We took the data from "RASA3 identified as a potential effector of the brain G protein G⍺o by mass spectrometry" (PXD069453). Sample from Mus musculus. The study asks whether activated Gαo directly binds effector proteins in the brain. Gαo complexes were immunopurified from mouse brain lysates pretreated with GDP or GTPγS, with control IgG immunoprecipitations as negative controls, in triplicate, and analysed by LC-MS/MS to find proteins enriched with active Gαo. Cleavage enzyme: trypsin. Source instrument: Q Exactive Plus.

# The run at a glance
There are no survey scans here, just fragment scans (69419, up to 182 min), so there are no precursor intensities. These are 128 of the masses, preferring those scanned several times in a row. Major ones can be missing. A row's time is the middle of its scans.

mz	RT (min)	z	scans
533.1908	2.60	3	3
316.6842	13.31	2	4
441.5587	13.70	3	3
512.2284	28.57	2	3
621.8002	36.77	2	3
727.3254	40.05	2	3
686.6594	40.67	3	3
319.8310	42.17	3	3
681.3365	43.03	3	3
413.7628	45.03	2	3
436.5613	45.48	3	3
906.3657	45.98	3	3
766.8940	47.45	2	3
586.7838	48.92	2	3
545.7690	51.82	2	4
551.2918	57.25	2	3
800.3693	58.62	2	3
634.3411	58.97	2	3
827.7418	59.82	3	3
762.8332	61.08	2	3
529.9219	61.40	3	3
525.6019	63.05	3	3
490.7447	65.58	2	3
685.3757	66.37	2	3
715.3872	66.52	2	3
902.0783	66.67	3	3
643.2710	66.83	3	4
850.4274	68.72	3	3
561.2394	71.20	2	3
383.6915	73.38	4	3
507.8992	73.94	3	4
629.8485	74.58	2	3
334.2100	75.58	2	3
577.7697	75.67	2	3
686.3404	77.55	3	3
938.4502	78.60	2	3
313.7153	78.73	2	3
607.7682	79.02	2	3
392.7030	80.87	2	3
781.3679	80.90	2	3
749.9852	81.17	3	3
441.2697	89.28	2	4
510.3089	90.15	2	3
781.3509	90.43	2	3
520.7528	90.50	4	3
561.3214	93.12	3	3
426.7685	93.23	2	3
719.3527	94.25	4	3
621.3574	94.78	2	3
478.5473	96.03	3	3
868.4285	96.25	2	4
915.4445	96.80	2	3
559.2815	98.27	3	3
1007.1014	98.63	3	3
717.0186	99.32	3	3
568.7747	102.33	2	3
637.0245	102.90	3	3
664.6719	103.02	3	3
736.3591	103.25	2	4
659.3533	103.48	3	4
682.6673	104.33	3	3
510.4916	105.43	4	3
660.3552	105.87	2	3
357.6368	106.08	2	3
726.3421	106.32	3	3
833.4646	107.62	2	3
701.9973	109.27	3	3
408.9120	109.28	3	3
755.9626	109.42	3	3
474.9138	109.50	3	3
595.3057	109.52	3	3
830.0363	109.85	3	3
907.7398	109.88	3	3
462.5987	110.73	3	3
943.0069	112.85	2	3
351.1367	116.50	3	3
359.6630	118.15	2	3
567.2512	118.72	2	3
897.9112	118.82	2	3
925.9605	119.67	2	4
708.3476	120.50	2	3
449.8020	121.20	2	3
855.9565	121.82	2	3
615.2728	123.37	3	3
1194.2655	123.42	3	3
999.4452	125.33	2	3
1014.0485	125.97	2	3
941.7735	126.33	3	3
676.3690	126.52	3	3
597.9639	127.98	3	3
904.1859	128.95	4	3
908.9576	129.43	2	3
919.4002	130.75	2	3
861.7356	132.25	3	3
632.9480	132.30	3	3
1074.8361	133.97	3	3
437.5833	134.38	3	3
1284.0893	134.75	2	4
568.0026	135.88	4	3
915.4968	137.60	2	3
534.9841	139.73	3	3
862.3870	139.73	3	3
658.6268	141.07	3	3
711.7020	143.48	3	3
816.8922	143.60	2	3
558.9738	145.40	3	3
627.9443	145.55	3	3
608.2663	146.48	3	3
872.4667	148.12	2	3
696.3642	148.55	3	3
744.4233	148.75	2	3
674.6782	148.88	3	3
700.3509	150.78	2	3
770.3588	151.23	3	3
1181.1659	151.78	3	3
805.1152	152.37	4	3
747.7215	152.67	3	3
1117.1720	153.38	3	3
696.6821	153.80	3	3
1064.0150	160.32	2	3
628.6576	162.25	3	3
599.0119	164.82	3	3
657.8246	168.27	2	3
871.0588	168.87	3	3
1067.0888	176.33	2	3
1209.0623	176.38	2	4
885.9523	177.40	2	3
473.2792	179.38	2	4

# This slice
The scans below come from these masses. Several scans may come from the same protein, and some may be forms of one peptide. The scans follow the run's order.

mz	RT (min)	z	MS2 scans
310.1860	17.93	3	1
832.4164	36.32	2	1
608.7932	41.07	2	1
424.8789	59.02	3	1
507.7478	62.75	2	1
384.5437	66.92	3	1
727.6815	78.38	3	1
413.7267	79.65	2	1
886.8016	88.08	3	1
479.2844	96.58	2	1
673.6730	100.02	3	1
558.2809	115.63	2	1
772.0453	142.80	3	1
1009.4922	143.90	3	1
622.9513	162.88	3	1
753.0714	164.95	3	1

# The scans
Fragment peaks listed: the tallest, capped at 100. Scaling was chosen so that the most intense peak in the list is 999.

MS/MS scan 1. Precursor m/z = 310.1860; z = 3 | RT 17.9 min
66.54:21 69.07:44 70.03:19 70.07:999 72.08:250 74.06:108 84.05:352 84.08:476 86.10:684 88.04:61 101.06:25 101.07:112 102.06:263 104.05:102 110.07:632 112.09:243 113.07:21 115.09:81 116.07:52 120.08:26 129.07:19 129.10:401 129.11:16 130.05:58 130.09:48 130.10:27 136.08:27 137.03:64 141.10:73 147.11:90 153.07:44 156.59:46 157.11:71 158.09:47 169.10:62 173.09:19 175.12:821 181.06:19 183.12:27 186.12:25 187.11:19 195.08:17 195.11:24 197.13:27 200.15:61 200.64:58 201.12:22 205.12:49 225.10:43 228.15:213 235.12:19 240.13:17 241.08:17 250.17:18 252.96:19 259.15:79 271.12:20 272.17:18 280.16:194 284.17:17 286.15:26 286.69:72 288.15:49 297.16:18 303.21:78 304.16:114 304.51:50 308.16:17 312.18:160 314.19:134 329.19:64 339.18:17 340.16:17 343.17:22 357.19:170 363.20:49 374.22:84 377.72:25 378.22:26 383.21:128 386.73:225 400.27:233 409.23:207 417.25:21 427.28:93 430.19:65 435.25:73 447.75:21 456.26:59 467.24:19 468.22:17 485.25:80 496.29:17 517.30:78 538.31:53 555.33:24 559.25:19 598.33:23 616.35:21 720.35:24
Peak identities: y1 = 175.12; y4^2 = 286.69; y6^2 = 386.73; b2 = 228.15; b3 = 357.19; b4 = 485.25; b5 = 598.33; b6^2 = 377.72; y1-H2O = 157.11; y1-NH3 = 158.09; y2-NH3 = 314.19; y3-NH3 = 427.28; y6-NH3^2 = 378.22; b3-H2O = 339.18; b3-NH3 = 340.16; b4-H2O = 467.24; b4-NH3 = 468.22; a1 = 129.11; a2 = 200.15; a3 = 329.19; prec-NH3^3 = 304.51; E-H2O immonium = 84.05; L/I immonium = 86.10; Q immonium = 101.07; E immonium = 102.06; R-NH3 immonium = 112.09
Matches: {"RAEQLRR": 0.99}
From: Protein phosphatase 1 regulatory subunit 12B (Ppp1r12b, Q8BG95)

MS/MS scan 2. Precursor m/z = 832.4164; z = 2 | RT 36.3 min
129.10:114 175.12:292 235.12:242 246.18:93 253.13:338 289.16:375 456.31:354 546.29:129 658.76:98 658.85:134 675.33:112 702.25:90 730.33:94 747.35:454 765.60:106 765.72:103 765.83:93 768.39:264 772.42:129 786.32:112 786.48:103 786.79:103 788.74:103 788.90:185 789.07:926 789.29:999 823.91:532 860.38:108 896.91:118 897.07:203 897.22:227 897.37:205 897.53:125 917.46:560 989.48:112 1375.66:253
Peak identities: y1 = 175.12; y2 = 289.16; y4 = 546.29; y5 = 675.33; y7 = 917.46; b7 = 747.35; b9 = 989.48; b12 = 1375.66; b7-NH3 = 730.33; prec-NH3^2 = 823.91
Matches: {"RLSSTSDIEEKENR": 0.90}
From: Protein phosphatase 1 regulatory subunit 12B (Ppp1r12b, Q8BG95)

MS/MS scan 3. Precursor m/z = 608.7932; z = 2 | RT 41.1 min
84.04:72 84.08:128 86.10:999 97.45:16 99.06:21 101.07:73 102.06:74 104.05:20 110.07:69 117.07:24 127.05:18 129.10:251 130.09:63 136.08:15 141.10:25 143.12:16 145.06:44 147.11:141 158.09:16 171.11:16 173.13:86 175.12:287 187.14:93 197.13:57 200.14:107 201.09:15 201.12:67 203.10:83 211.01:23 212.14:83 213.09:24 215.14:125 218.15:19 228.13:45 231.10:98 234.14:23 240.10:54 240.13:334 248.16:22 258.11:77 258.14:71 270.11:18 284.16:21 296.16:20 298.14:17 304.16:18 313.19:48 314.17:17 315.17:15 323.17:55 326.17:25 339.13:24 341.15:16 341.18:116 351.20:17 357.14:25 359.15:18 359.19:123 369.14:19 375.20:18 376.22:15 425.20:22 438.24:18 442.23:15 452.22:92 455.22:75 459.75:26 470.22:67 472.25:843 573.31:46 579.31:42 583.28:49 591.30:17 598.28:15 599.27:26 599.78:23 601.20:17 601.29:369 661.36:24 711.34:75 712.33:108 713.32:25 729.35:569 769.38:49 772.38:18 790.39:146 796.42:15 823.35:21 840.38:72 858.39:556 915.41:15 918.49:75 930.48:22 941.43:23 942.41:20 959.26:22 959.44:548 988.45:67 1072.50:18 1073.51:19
Peak identities: y1 = 175.12; y2 = 304.16; y3 = 375.20; y4 = 472.25; y5 = 601.29; y6 = 729.35; y7 = 858.39; y8 = 959.44; b2 = 145.06; b3 = 258.14; b4 = 359.19; y1-NH3 = 158.09; y4-NH3 = 455.22; y5-H2O = 583.28; y6-H2O = 711.34; y6-NH3 = 712.33; y7-H2O = 840.38; y8-H2O = 941.43; y8-NH3 = 942.41; b2-H2O = 127.05; b3-H2O = 240.13; b4-H2O = 341.18; b5-H2O = 470.22; b6-H2O = 598.28; b6-NH3 = 599.27; a2 = 117.07; prec-H2O^2 = 599.78; SL-CO internal = 173.13; LT-CO internal = 187.14; LT-H2O internal = 197.13; AE internal = 201.09; SL internal = 201.12; TE-CO internal = 203.10; TE-H2O internal = 213.09; LT internal = 215.14; TE internal = 231.10; EQ-H2O internal = 240.10; EQ internal = 258.11; EPA internal = 298.14; TEQ-H2O internal = 341.15; TEQ internal = 359.15; E-H2O immonium = 84.04; L/I immonium = 86.10; Q immonium = 101.07; E immonium = 102.06
Matches: {"GSLTEQEPAER": 0.99}
From: Protein phosphatase 1 regulatory subunit 12B (Ppp1r12b, Q8BG95)

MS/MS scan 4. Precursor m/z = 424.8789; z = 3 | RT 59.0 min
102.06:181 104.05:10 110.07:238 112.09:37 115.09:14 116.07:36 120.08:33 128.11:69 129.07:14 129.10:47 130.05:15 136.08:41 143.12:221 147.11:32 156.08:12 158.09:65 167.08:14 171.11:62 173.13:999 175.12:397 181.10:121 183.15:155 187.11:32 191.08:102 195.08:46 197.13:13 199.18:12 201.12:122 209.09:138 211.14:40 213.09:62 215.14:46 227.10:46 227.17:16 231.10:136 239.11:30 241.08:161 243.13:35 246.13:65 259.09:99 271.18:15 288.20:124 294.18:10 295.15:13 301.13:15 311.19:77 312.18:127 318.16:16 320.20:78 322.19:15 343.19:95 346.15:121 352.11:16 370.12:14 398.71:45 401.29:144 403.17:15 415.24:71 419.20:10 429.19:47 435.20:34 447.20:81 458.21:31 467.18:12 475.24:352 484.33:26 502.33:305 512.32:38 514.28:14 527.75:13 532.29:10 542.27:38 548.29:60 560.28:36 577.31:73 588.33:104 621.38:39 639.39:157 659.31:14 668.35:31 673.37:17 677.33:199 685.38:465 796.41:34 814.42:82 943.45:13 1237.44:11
Peak identities: y1 = 175.12; y2 = 312.18; y3 = 475.24; y4 = 588.33; y5 = 685.38; y5^2 = 343.19; y6 = 814.42; b2 = 201.12; y1-NH3 = 158.09; y2-NH3 = 295.15; y3-NH3 = 458.21; y5-NH3 = 668.35; y6-H2O = 796.41; y6-H2O^2 = 398.71; y8-H2O^2 = 527.75; a2 = 173.13; prec-NH3^3 = 419.20; PI-CO internal = 183.15; EP-H2O internal = 209.09; PI internal = 211.14; LE-CO internal = 215.14; EP internal = 227.10; EE-CO internal = 231.10; EE-H2O internal = 241.08; LE internal = 243.13; EE internal = 259.09; YH internal = 301.13; E immonium = 102.06; H immonium = 110.07; R-NH3 immonium = 112.09; Y immonium = 136.08
Matches: {"SLEEEPIYHR": 0.99}
From: Protein phosphatase 1 regulatory subunit 12B (Ppp1r12b, Q8BG95)

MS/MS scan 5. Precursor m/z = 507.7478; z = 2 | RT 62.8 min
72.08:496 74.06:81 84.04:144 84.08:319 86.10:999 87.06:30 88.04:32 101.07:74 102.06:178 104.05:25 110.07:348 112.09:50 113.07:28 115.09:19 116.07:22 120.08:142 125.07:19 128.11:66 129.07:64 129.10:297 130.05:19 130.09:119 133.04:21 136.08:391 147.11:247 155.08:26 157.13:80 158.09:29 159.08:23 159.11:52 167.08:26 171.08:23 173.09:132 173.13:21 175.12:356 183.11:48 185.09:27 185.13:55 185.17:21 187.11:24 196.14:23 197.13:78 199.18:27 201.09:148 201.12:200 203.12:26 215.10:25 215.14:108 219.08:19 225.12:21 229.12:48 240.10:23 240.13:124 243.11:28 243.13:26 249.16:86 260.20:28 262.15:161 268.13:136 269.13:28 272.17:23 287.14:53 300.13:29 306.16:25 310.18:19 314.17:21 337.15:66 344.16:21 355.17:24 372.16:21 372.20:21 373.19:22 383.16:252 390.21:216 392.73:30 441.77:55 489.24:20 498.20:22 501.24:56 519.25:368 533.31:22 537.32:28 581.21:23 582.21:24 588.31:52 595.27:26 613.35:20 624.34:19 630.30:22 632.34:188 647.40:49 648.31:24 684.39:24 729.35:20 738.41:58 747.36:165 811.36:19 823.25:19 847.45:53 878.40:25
Peak identities: y1 = 175.12; y2 = 262.15; y3 = 390.21; y4 = 519.25; y5 = 632.34; y6 = 747.36; b3 = 268.13; b4 = 383.16; y1-NH3 = 158.09; y3-H2O = 372.20; y3-NH3 = 373.19; y4-H2O = 501.24; y6-H2O = 729.35; a1 = 84.04; a3 = 240.13; VD-CO internal = 187.11; DL-CO internal = 201.12; VD internal = 215.10; LE-CO internal = 215.14; LE-H2O internal = 225.12; DL internal = 229.12; LE internal = 243.13; V immonium = 72.08; L/I immonium = 86.10; D immonium = 88.04; Q immonium = 101.07; E immonium = 102.06; R-NH3 immonium = 112.09
Matches: {"[-17.0265]-QGVDLEQSR": 0.99}
From: Protein phosphatase 1 regulatory subunit 12B (Ppp1r12b, Q8BG95)

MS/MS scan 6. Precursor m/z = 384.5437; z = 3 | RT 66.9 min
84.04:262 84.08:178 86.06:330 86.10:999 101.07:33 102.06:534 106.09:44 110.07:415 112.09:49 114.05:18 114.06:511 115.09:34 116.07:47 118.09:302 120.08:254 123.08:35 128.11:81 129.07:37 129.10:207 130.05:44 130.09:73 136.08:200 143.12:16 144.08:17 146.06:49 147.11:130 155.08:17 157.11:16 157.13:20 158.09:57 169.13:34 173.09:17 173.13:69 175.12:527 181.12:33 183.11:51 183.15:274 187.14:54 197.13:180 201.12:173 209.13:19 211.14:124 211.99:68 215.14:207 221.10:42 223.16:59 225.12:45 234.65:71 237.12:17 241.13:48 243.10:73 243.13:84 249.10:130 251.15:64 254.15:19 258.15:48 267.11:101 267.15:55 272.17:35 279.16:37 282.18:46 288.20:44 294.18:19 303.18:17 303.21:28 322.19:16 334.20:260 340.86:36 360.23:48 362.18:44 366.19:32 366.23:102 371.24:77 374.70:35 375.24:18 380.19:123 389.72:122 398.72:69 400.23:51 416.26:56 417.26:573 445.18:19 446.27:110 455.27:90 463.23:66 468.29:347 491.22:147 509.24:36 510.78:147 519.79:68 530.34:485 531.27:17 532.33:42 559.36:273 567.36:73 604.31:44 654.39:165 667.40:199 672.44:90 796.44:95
Peak identities: y1 = 175.12; y2 = 303.21; y3 = 360.23; y4 = 417.26; y4^2 = 209.13; y5 = 530.34; y6 = 667.40; y6^2 = 334.20; y7 = 796.44; y7^2 = 398.72; y8^2 = 455.27; y9^2 = 519.79; b1 = 114.06; b2 = 243.10; y1-H2O = 157.11; y1-NH3 = 158.09; y4-NH3 = 400.23; y7-H2O^2 = 389.72; y9-H2O^2 = 510.78; a1 = 86.06; EL-CO internal = 215.14; HL-CO internal = 223.16; EL-H2O internal = 225.12; EL internal = 243.13; EH-H2O internal = 249.10; HL internal = 251.15; EH internal = 267.11; LEH-H2O internal = 362.18; LEH internal = 380.19; ELEH internal = 509.24; E-H2O immonium = 84.04; K-NH3 immonium = 84.08; L/I immonium = 86.10; E immonium = 102.06; H immonium = 110.07; R-NH3 immonium = 112.09
Matches: {"[+42.0106]-AELEHLGGKR": 0.99}
From: Protein phosphatase 1 regulatory subunit 12B (Ppp1r12b, Q8BG95)

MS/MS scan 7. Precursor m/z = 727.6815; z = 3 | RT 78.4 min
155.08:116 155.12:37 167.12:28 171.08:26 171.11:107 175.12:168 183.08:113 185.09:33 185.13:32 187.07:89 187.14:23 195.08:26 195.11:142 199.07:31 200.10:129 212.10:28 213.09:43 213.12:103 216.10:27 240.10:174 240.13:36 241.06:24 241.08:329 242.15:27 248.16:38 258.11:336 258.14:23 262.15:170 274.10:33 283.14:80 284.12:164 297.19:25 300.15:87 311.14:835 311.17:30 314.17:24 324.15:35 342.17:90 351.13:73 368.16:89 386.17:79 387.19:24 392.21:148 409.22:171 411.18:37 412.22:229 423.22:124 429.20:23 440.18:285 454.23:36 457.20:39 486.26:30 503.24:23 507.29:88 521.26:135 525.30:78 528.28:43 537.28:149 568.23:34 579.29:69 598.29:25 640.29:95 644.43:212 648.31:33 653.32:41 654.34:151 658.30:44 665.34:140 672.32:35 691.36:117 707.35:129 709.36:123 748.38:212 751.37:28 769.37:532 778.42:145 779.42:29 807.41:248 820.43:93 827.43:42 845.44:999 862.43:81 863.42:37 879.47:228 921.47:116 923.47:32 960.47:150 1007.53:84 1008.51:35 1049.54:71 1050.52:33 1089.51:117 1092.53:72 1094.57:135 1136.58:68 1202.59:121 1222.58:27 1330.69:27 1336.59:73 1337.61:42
Peak identities: y2 = 248.16; y4 = 392.21; y5 = 521.26; y7 = 691.36; y8 = 748.38; y9 = 845.44; y9^2 = 423.22; y10 = 960.47; y11 = 1089.51; y12 = 1202.59; y13 = 1330.69; y16^2 = 807.41; b2 = 183.08; b3 = 311.14; b4 = 440.18; b5 = 568.23; b10 = 1092.53; b12 = 1336.59; y5-H2O = 503.24; y9-H2O = 827.43; y17-H2O^2 = 862.43; a2 = 155.08; a3 = 283.14; PGG internal = 212.10; EGS internal = 274.10; PGE internal = 284.12; GLE internal = 300.15; QEQ-H2O internal = 368.16; QEQ internal = 386.17; LEGS internal = 387.19; PGEK internal = 412.22; PGGLE internal = 454.23; AQEQ internal = 457.20; KLED internal = 486.26; PGEKL internal = 525.30
Matches: {"[-17.0265]-QAQEQPGEKLEDPGGLEGSTK": 0.99}
From: Protein phosphatase 1 regulatory subunit 12B (Ppp1r12b, Q8BG95)

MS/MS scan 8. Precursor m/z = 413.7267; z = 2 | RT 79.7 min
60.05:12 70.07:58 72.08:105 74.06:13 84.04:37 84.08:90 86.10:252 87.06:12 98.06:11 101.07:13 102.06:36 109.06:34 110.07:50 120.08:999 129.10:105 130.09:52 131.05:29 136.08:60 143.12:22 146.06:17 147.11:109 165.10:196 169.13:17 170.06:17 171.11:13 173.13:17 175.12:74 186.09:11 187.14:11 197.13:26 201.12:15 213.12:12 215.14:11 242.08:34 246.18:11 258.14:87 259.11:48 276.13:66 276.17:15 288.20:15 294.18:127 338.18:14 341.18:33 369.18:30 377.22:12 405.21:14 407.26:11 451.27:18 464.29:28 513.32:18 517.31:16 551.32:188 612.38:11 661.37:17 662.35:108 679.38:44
Peak identities: y1 = 147.11; y2 = 294.18; y3 = 407.26; y4 = 464.29; y5 = 551.32; y6 = 679.38; b2 = 276.13; y1-H2O = 129.10; y1-NH3 = 130.09; y2-H2O = 276.17; y6-H2O = 661.37; y6-NH3 = 662.35; b2-NH3 = 259.11; prec-NH3^2 = 405.21; GL-CO internal = 143.12; GL internal = 171.11; SGL internal = 258.14; S immonium = 60.05; Q-NH3 immonium = 84.04; K-NH3 immonium = 84.08; L/I immonium = 86.10; Q immonium = 101.07; F immonium = 120.08
Matches: {"FQSGLFK": 0.99}
From: Protein phosphatase 1 regulatory subunit 12B (Ppp1r12b, Q8BG95)

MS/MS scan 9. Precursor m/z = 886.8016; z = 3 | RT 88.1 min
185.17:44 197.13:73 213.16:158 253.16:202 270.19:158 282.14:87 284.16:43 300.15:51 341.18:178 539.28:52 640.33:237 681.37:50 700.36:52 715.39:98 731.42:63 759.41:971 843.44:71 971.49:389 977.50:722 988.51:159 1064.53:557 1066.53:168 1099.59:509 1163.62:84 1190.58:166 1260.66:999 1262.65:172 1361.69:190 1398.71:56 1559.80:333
Peak identities: y9 = 977.50; y10 = 1064.53; y11 = 1163.62; y12 = 1260.66; y13 = 1361.69; y15 = 1559.80; b2 = 270.19; b6 = 759.41; b8 = 971.49; b9 = 1099.59; b12 = 1398.71; b2-NH3 = 253.16; a6 = 731.42; PV internal = 197.13; PTT-H2O internal = 282.14; PVS internal = 284.16; PTT internal = 300.15; PDK internal = 341.18; PDKPT internal = 539.28; PDKPTT internal = 640.33
Matches: {"LRYPTQPDKPTTPVSPSASRPSLY": 0.90}
From: Protein phosphatase 1 regulatory subunit 12B (Ppp1r12b, Q8BG95)

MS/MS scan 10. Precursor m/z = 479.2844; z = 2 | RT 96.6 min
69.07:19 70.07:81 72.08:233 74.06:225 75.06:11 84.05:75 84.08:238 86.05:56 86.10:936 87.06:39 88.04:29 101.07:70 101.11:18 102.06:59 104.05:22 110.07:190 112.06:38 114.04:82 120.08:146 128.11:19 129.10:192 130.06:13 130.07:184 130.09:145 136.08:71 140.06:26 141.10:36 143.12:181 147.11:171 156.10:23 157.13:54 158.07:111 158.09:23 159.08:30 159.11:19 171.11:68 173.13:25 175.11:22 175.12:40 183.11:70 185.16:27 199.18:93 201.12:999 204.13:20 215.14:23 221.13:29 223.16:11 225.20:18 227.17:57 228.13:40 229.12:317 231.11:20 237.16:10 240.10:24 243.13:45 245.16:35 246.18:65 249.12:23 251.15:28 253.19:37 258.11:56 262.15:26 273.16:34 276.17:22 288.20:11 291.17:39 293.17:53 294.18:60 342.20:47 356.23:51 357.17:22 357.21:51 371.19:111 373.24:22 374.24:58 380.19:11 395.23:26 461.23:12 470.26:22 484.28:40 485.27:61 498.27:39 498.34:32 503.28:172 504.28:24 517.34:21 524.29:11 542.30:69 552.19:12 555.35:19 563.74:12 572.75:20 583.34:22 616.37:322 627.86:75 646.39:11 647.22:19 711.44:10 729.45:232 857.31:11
Peak identities: y1 = 147.11; y2 = 246.18; y3 = 374.24; y4 = 503.28; y5 = 616.37; y6 = 729.45; b2 = 229.12; b3 = 342.20; y1-H2O = 129.10; y1-NH3 = 130.09; y3-NH3 = 357.21; y4-H2O = 485.27; y6-H2O = 711.44; y6-H2O^2 = 356.23; a1 = 88.04; a2 = 201.12; LL-CO internal = 199.18; LE-CO internal = 215.14; LL internal = 227.17; QV internal = 228.13; EQ-H2O internal = 240.10; LE internal = 243.13; EQ internal = 258.11; LEQ internal = 371.19; LEQV internal = 470.26; LLEQ internal = 484.28; V immonium = 72.08; E-H2O immonium = 84.05; K-NH3 immonium = 84.08; L/I immonium = 86.10; Q immonium = 101.07; K immonium = 101.11; E immonium = 102.06
Matches: {"DLLLEQVK": 0.95}
From: Protein phosphatase 1 regulatory subunit 12B (Ppp1r12b, Q8BG95)

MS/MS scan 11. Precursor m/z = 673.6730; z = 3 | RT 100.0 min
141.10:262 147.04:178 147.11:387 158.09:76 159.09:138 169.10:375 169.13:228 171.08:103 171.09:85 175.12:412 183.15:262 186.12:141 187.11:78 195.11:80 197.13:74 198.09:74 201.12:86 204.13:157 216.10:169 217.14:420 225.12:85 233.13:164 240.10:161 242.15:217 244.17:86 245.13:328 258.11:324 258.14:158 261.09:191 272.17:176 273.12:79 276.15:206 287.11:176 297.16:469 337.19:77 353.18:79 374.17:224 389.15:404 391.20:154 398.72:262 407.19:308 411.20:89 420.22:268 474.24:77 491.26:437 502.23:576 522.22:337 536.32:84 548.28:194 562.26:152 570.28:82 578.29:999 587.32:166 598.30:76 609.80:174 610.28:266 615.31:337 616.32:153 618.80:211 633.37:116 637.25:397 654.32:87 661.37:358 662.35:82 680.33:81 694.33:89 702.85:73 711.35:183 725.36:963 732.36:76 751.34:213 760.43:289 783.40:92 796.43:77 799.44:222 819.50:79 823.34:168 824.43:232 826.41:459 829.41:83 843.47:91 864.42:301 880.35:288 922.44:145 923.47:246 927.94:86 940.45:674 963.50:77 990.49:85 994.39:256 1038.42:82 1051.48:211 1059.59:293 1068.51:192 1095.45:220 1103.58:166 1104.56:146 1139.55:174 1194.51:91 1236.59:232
Peak identities: y1 = 175.12; y4 = 420.22; y5 = 491.26; y6 = 578.29; y7 = 725.36; y8 = 826.41; y9 = 940.45; y10 = 1068.51; y11 = 1139.55; y11^2 = 570.28; y12 = 1236.59; y12^2 = 618.80; y13^2 = 654.32; y14^2 = 702.85; b2 = 245.13; b3 = 374.17; b4 = 502.23; b5 = 615.31; b7 = 783.40; y1-NH3 = 158.09; y5-NH3 = 474.24; y9-H2O = 922.44; y10-NH3 = 1051.48; y12-H2O^2 = 609.80; y12-NH3^2 = 610.28; y14-NH3^2 = 694.33; b5-NH3 = 598.30; a2 = 217.14; a5 = 587.32; PAQ internal = 297.16; PAPA internal = 337.19; MEQ internal = 389.15; TFSA internal = 407.19; PAQN internal = 411.20
Matches: {"IMEQIPAPAQNTFSASSAR": 0.99}
From: Protein phosphatase 1 regulatory subunit 12B (Ppp1r12b, Q8BG95)

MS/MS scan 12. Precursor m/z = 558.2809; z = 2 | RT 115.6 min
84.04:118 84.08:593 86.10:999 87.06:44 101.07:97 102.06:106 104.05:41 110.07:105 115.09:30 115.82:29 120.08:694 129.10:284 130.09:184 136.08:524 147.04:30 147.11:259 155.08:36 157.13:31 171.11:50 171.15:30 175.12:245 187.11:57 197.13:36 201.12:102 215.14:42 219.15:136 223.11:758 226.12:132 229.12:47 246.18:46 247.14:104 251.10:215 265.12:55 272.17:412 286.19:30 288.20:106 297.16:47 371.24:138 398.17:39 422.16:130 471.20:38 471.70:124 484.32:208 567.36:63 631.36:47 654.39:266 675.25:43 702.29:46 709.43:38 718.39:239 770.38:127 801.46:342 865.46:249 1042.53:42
Peak identities: y1 = 175.12; y2 = 272.17; y3 = 371.24; y4 = 484.32; y5 = 631.36; y6 = 718.39; y7 = 865.46; b2 = 251.10; b3 = 398.17; y5-CH4SO = 567.36; y6-CH4SO = 654.39; y7-CH4SO = 801.46; a2 = 223.11; VP internal = 197.13; L/I immonium = 86.10; M immonium = 104.05; F immonium = 120.08; Y immonium = 136.08
Matches: {"SYFSM[+15.9949]LVPR": 0.99}
From: Protein phosphatase 1 regulatory subunit 12B (Ppp1r12b, Q8BG95)

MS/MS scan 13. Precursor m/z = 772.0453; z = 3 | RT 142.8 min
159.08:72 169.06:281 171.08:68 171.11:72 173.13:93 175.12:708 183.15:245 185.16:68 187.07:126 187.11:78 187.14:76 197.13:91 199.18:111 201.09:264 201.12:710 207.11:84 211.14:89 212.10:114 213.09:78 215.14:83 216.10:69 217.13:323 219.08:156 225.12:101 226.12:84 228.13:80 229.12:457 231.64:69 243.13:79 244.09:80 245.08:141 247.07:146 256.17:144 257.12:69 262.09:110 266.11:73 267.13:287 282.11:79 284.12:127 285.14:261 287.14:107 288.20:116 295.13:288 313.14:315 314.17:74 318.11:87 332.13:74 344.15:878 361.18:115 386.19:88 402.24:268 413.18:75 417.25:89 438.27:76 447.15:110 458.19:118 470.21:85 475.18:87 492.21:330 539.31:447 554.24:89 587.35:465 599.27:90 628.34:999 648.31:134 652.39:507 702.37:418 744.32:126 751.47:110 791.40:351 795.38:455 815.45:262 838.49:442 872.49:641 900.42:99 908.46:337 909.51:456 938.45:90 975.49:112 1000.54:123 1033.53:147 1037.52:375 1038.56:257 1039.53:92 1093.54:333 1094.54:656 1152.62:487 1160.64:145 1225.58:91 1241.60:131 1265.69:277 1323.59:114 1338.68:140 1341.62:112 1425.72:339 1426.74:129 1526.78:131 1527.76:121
Peak identities: y1 = 175.12; y2 = 288.20; y3 = 402.24; y4 = 539.31; y5 = 652.39; y6 = 751.47; y7 = 838.49; y8 = 909.51; y9 = 1038.56; y10 = 1152.62; y11 = 1265.69; y12 = 1425.72; y13 = 1526.78; b2 = 229.12; b3 = 344.15; b4 = 475.18; a2 = 201.12; DMA internal = 318.11; MAE internal = 332.13
Matches: {"VEDMAELTC[+57.0215]LNEASVLHNLR": 0.99}
From: Myosin-11 (Myh11, O08638)

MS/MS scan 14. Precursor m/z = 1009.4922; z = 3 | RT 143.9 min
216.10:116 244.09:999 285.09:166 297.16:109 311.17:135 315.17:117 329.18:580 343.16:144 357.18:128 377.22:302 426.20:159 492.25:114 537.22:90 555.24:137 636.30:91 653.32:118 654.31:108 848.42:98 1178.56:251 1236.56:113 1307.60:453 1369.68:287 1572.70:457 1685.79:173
Peak identities: y3 = 377.22; y4 = 492.25; y7 = 848.42; y10 = 1236.56; y11 = 1307.60; y11^2 = 654.31; y13 = 1572.70; y14 = 1685.79; y21^2 = 1178.56; b3 = 244.09; b4 = 357.18; b6-NH3 = 555.24; b7-H2O = 653.32; a3 = 216.10; a4 = 329.18; DIN internal = 343.16
Matches: {"GADINTVNVDGLTALHQAC[+57.0215]IDENLDMVK": 0.90}
From: Protein phosphatase 1 regulatory subunit 12B (Ppp1r12b, Q8BG95)

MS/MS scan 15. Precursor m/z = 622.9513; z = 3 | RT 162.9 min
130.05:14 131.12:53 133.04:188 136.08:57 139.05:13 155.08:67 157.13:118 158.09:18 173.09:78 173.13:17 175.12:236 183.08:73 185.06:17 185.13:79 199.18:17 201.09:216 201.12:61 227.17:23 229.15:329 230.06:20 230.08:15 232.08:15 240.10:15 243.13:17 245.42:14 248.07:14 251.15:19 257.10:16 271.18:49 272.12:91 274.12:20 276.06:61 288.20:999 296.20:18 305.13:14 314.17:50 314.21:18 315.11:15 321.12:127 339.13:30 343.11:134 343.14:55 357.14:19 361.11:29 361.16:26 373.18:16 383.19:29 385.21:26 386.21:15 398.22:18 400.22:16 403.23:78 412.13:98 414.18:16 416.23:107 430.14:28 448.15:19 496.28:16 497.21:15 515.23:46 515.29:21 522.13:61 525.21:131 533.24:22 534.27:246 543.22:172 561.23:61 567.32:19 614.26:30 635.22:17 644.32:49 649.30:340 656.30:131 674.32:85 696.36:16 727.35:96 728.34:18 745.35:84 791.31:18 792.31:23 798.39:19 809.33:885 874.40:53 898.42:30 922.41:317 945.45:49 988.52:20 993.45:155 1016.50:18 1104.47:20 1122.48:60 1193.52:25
Peak identities: y1 = 175.12; y2 = 288.20; y3 = 403.23; y4 = 534.27; y5 = 649.30; y6 = 809.33; y7 = 922.41; y8 = 993.45; y9 = 1122.48; y10 = 1193.52; b2 = 201.09; b3 = 361.11; b4 = 448.15; b5 = 561.23; b6 = 674.32; b7 = 745.35; b8 = 874.40; y1-NH3 = 158.09; y2-NH3 = 271.18; y3-NH3 = 386.21; y6-H2O = 791.31; y6-NH3 = 792.31; y9-H2O = 1104.47; b2-H2O = 183.08; b3-H2O = 343.11; b4-H2O = 430.14; b5-H2O = 543.22; b6-H2O = 656.30; b7-H2O = 727.35; a2 = 173.09; a5 = 533.24; LA-CO internal = 157.13; SI-CO internal = 173.13; LA internal = 185.13; IL-CO internal = 199.18; SI internal = 201.12; IL internal = 227.17; C[+57.0215]S-H2O internal = 230.06; AC[+57.0215] internal = 232.08; C[+57.0215]S internal = 248.07; AEA internal = 272.12; LC[+57.0215] internal = 274.12; C[+57.0215]D internal = 276.06; SIL-H2O internal = 296.20; LAE internal = 314.17; SIL internal = 314.21; C[+57.0215]SI-H2O internal = 343.14; C[+57.0215]SI internal = 361.16; LAEA internal = 385.21; C[+57.0215]DMD internal = 522.13; C(cam) immonium = 133.04
Matches: {"EAC[+57.0215]SILAEALC[+57.0215]DMDIR": 0.99}
From: Protein phosphatase 1 regulatory subunit 12B (Ppp1r12b, Q8BG95)

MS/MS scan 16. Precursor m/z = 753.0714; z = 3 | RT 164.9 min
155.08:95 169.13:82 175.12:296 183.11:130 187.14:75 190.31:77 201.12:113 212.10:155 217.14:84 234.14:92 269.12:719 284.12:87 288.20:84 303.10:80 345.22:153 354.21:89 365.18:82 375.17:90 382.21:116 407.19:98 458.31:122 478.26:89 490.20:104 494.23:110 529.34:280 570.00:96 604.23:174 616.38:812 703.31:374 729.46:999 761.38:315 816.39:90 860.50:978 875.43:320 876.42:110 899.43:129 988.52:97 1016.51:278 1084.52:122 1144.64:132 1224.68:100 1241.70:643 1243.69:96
Peak identities: y1 = 175.12; y2 = 288.20; y3 = 345.22; y4 = 458.31; y5 = 529.34; y6 = 616.38; y7 = 729.46; y8 = 860.50; y11 = 1144.64; y12 = 1241.70; b2 = 201.12; b9 = 1016.51; y12-NH3 = 1224.68; b2-H2O = 183.11; b8-H2O = 899.43; PG internal = 155.08; PN internal = 212.10; PGN internal = 269.12; PNY internal = 375.17; PGNL internal = 382.21; PNYD internal = 490.20; PNYDN internal = 604.23; PNYDNV internal = 703.31
Matches: {"VTLPNYDNVPGNLMLSALGLR": 0.99}
From: CAP-Gly domain-containing linker protein 3 (Clip3, B9EHT4)

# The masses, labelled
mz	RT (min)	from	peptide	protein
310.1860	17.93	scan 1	RAEQLRR	Ppp1r12b
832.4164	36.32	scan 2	RLSSTSDIEEKENR	Ppp1r12b
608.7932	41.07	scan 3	GSLTEQEPAER	Ppp1r12b
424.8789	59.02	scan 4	SLEEEPIYHR	Ppp1r12b
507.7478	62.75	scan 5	[-17.0265]-QGVDLEQSR	Ppp1r12b
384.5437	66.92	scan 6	[+42.0106]-AELEHLGGKR	Ppp1r12b
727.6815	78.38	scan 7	[-17.0265]-QAQEQPGEKLEDPGGLEGSTK	Ppp1r12b
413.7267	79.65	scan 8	FQSGLFK	Ppp1r12b
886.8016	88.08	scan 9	LRYPTQPDKPTTPVSPSASRPSLY	Ppp1r12b
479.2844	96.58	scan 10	DLLLEQVK	Ppp1r12b
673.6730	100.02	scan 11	IMEQIPAPAQNTFSASSAR	Ppp1r12b
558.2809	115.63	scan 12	SYFSM[+15.9949]LVPR	Ppp1r12b
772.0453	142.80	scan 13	VEDMAELTC[+57.0215]LNEASVLHNLR	Myh11
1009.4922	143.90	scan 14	GADINTVNVDGLTALHQAC[+57.0215]IDENLDMVK	Ppp1r12b
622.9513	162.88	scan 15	EAC[+57.0215]SILAEALC[+57.0215]DMDIR	Ppp1r12b
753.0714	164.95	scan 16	VTLPNYDNVPGNLMLSALGLR	Clip3

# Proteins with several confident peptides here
- Scans 1, 2, 3, 4, 5, 6, 7, 8, 9, 10, 11, 12, 14 and 15: 14 peptides of Protein phosphatase 1 regulatory subunit 12B (Ppp1r12b, Q8BG95). These scans cover residues 2-11, 19-25, 28-38, 81-108, 171-178, 180-188, 264-279, 327-333, 399-417, 491-513, 668-688 and 705-738 of its 976 residues.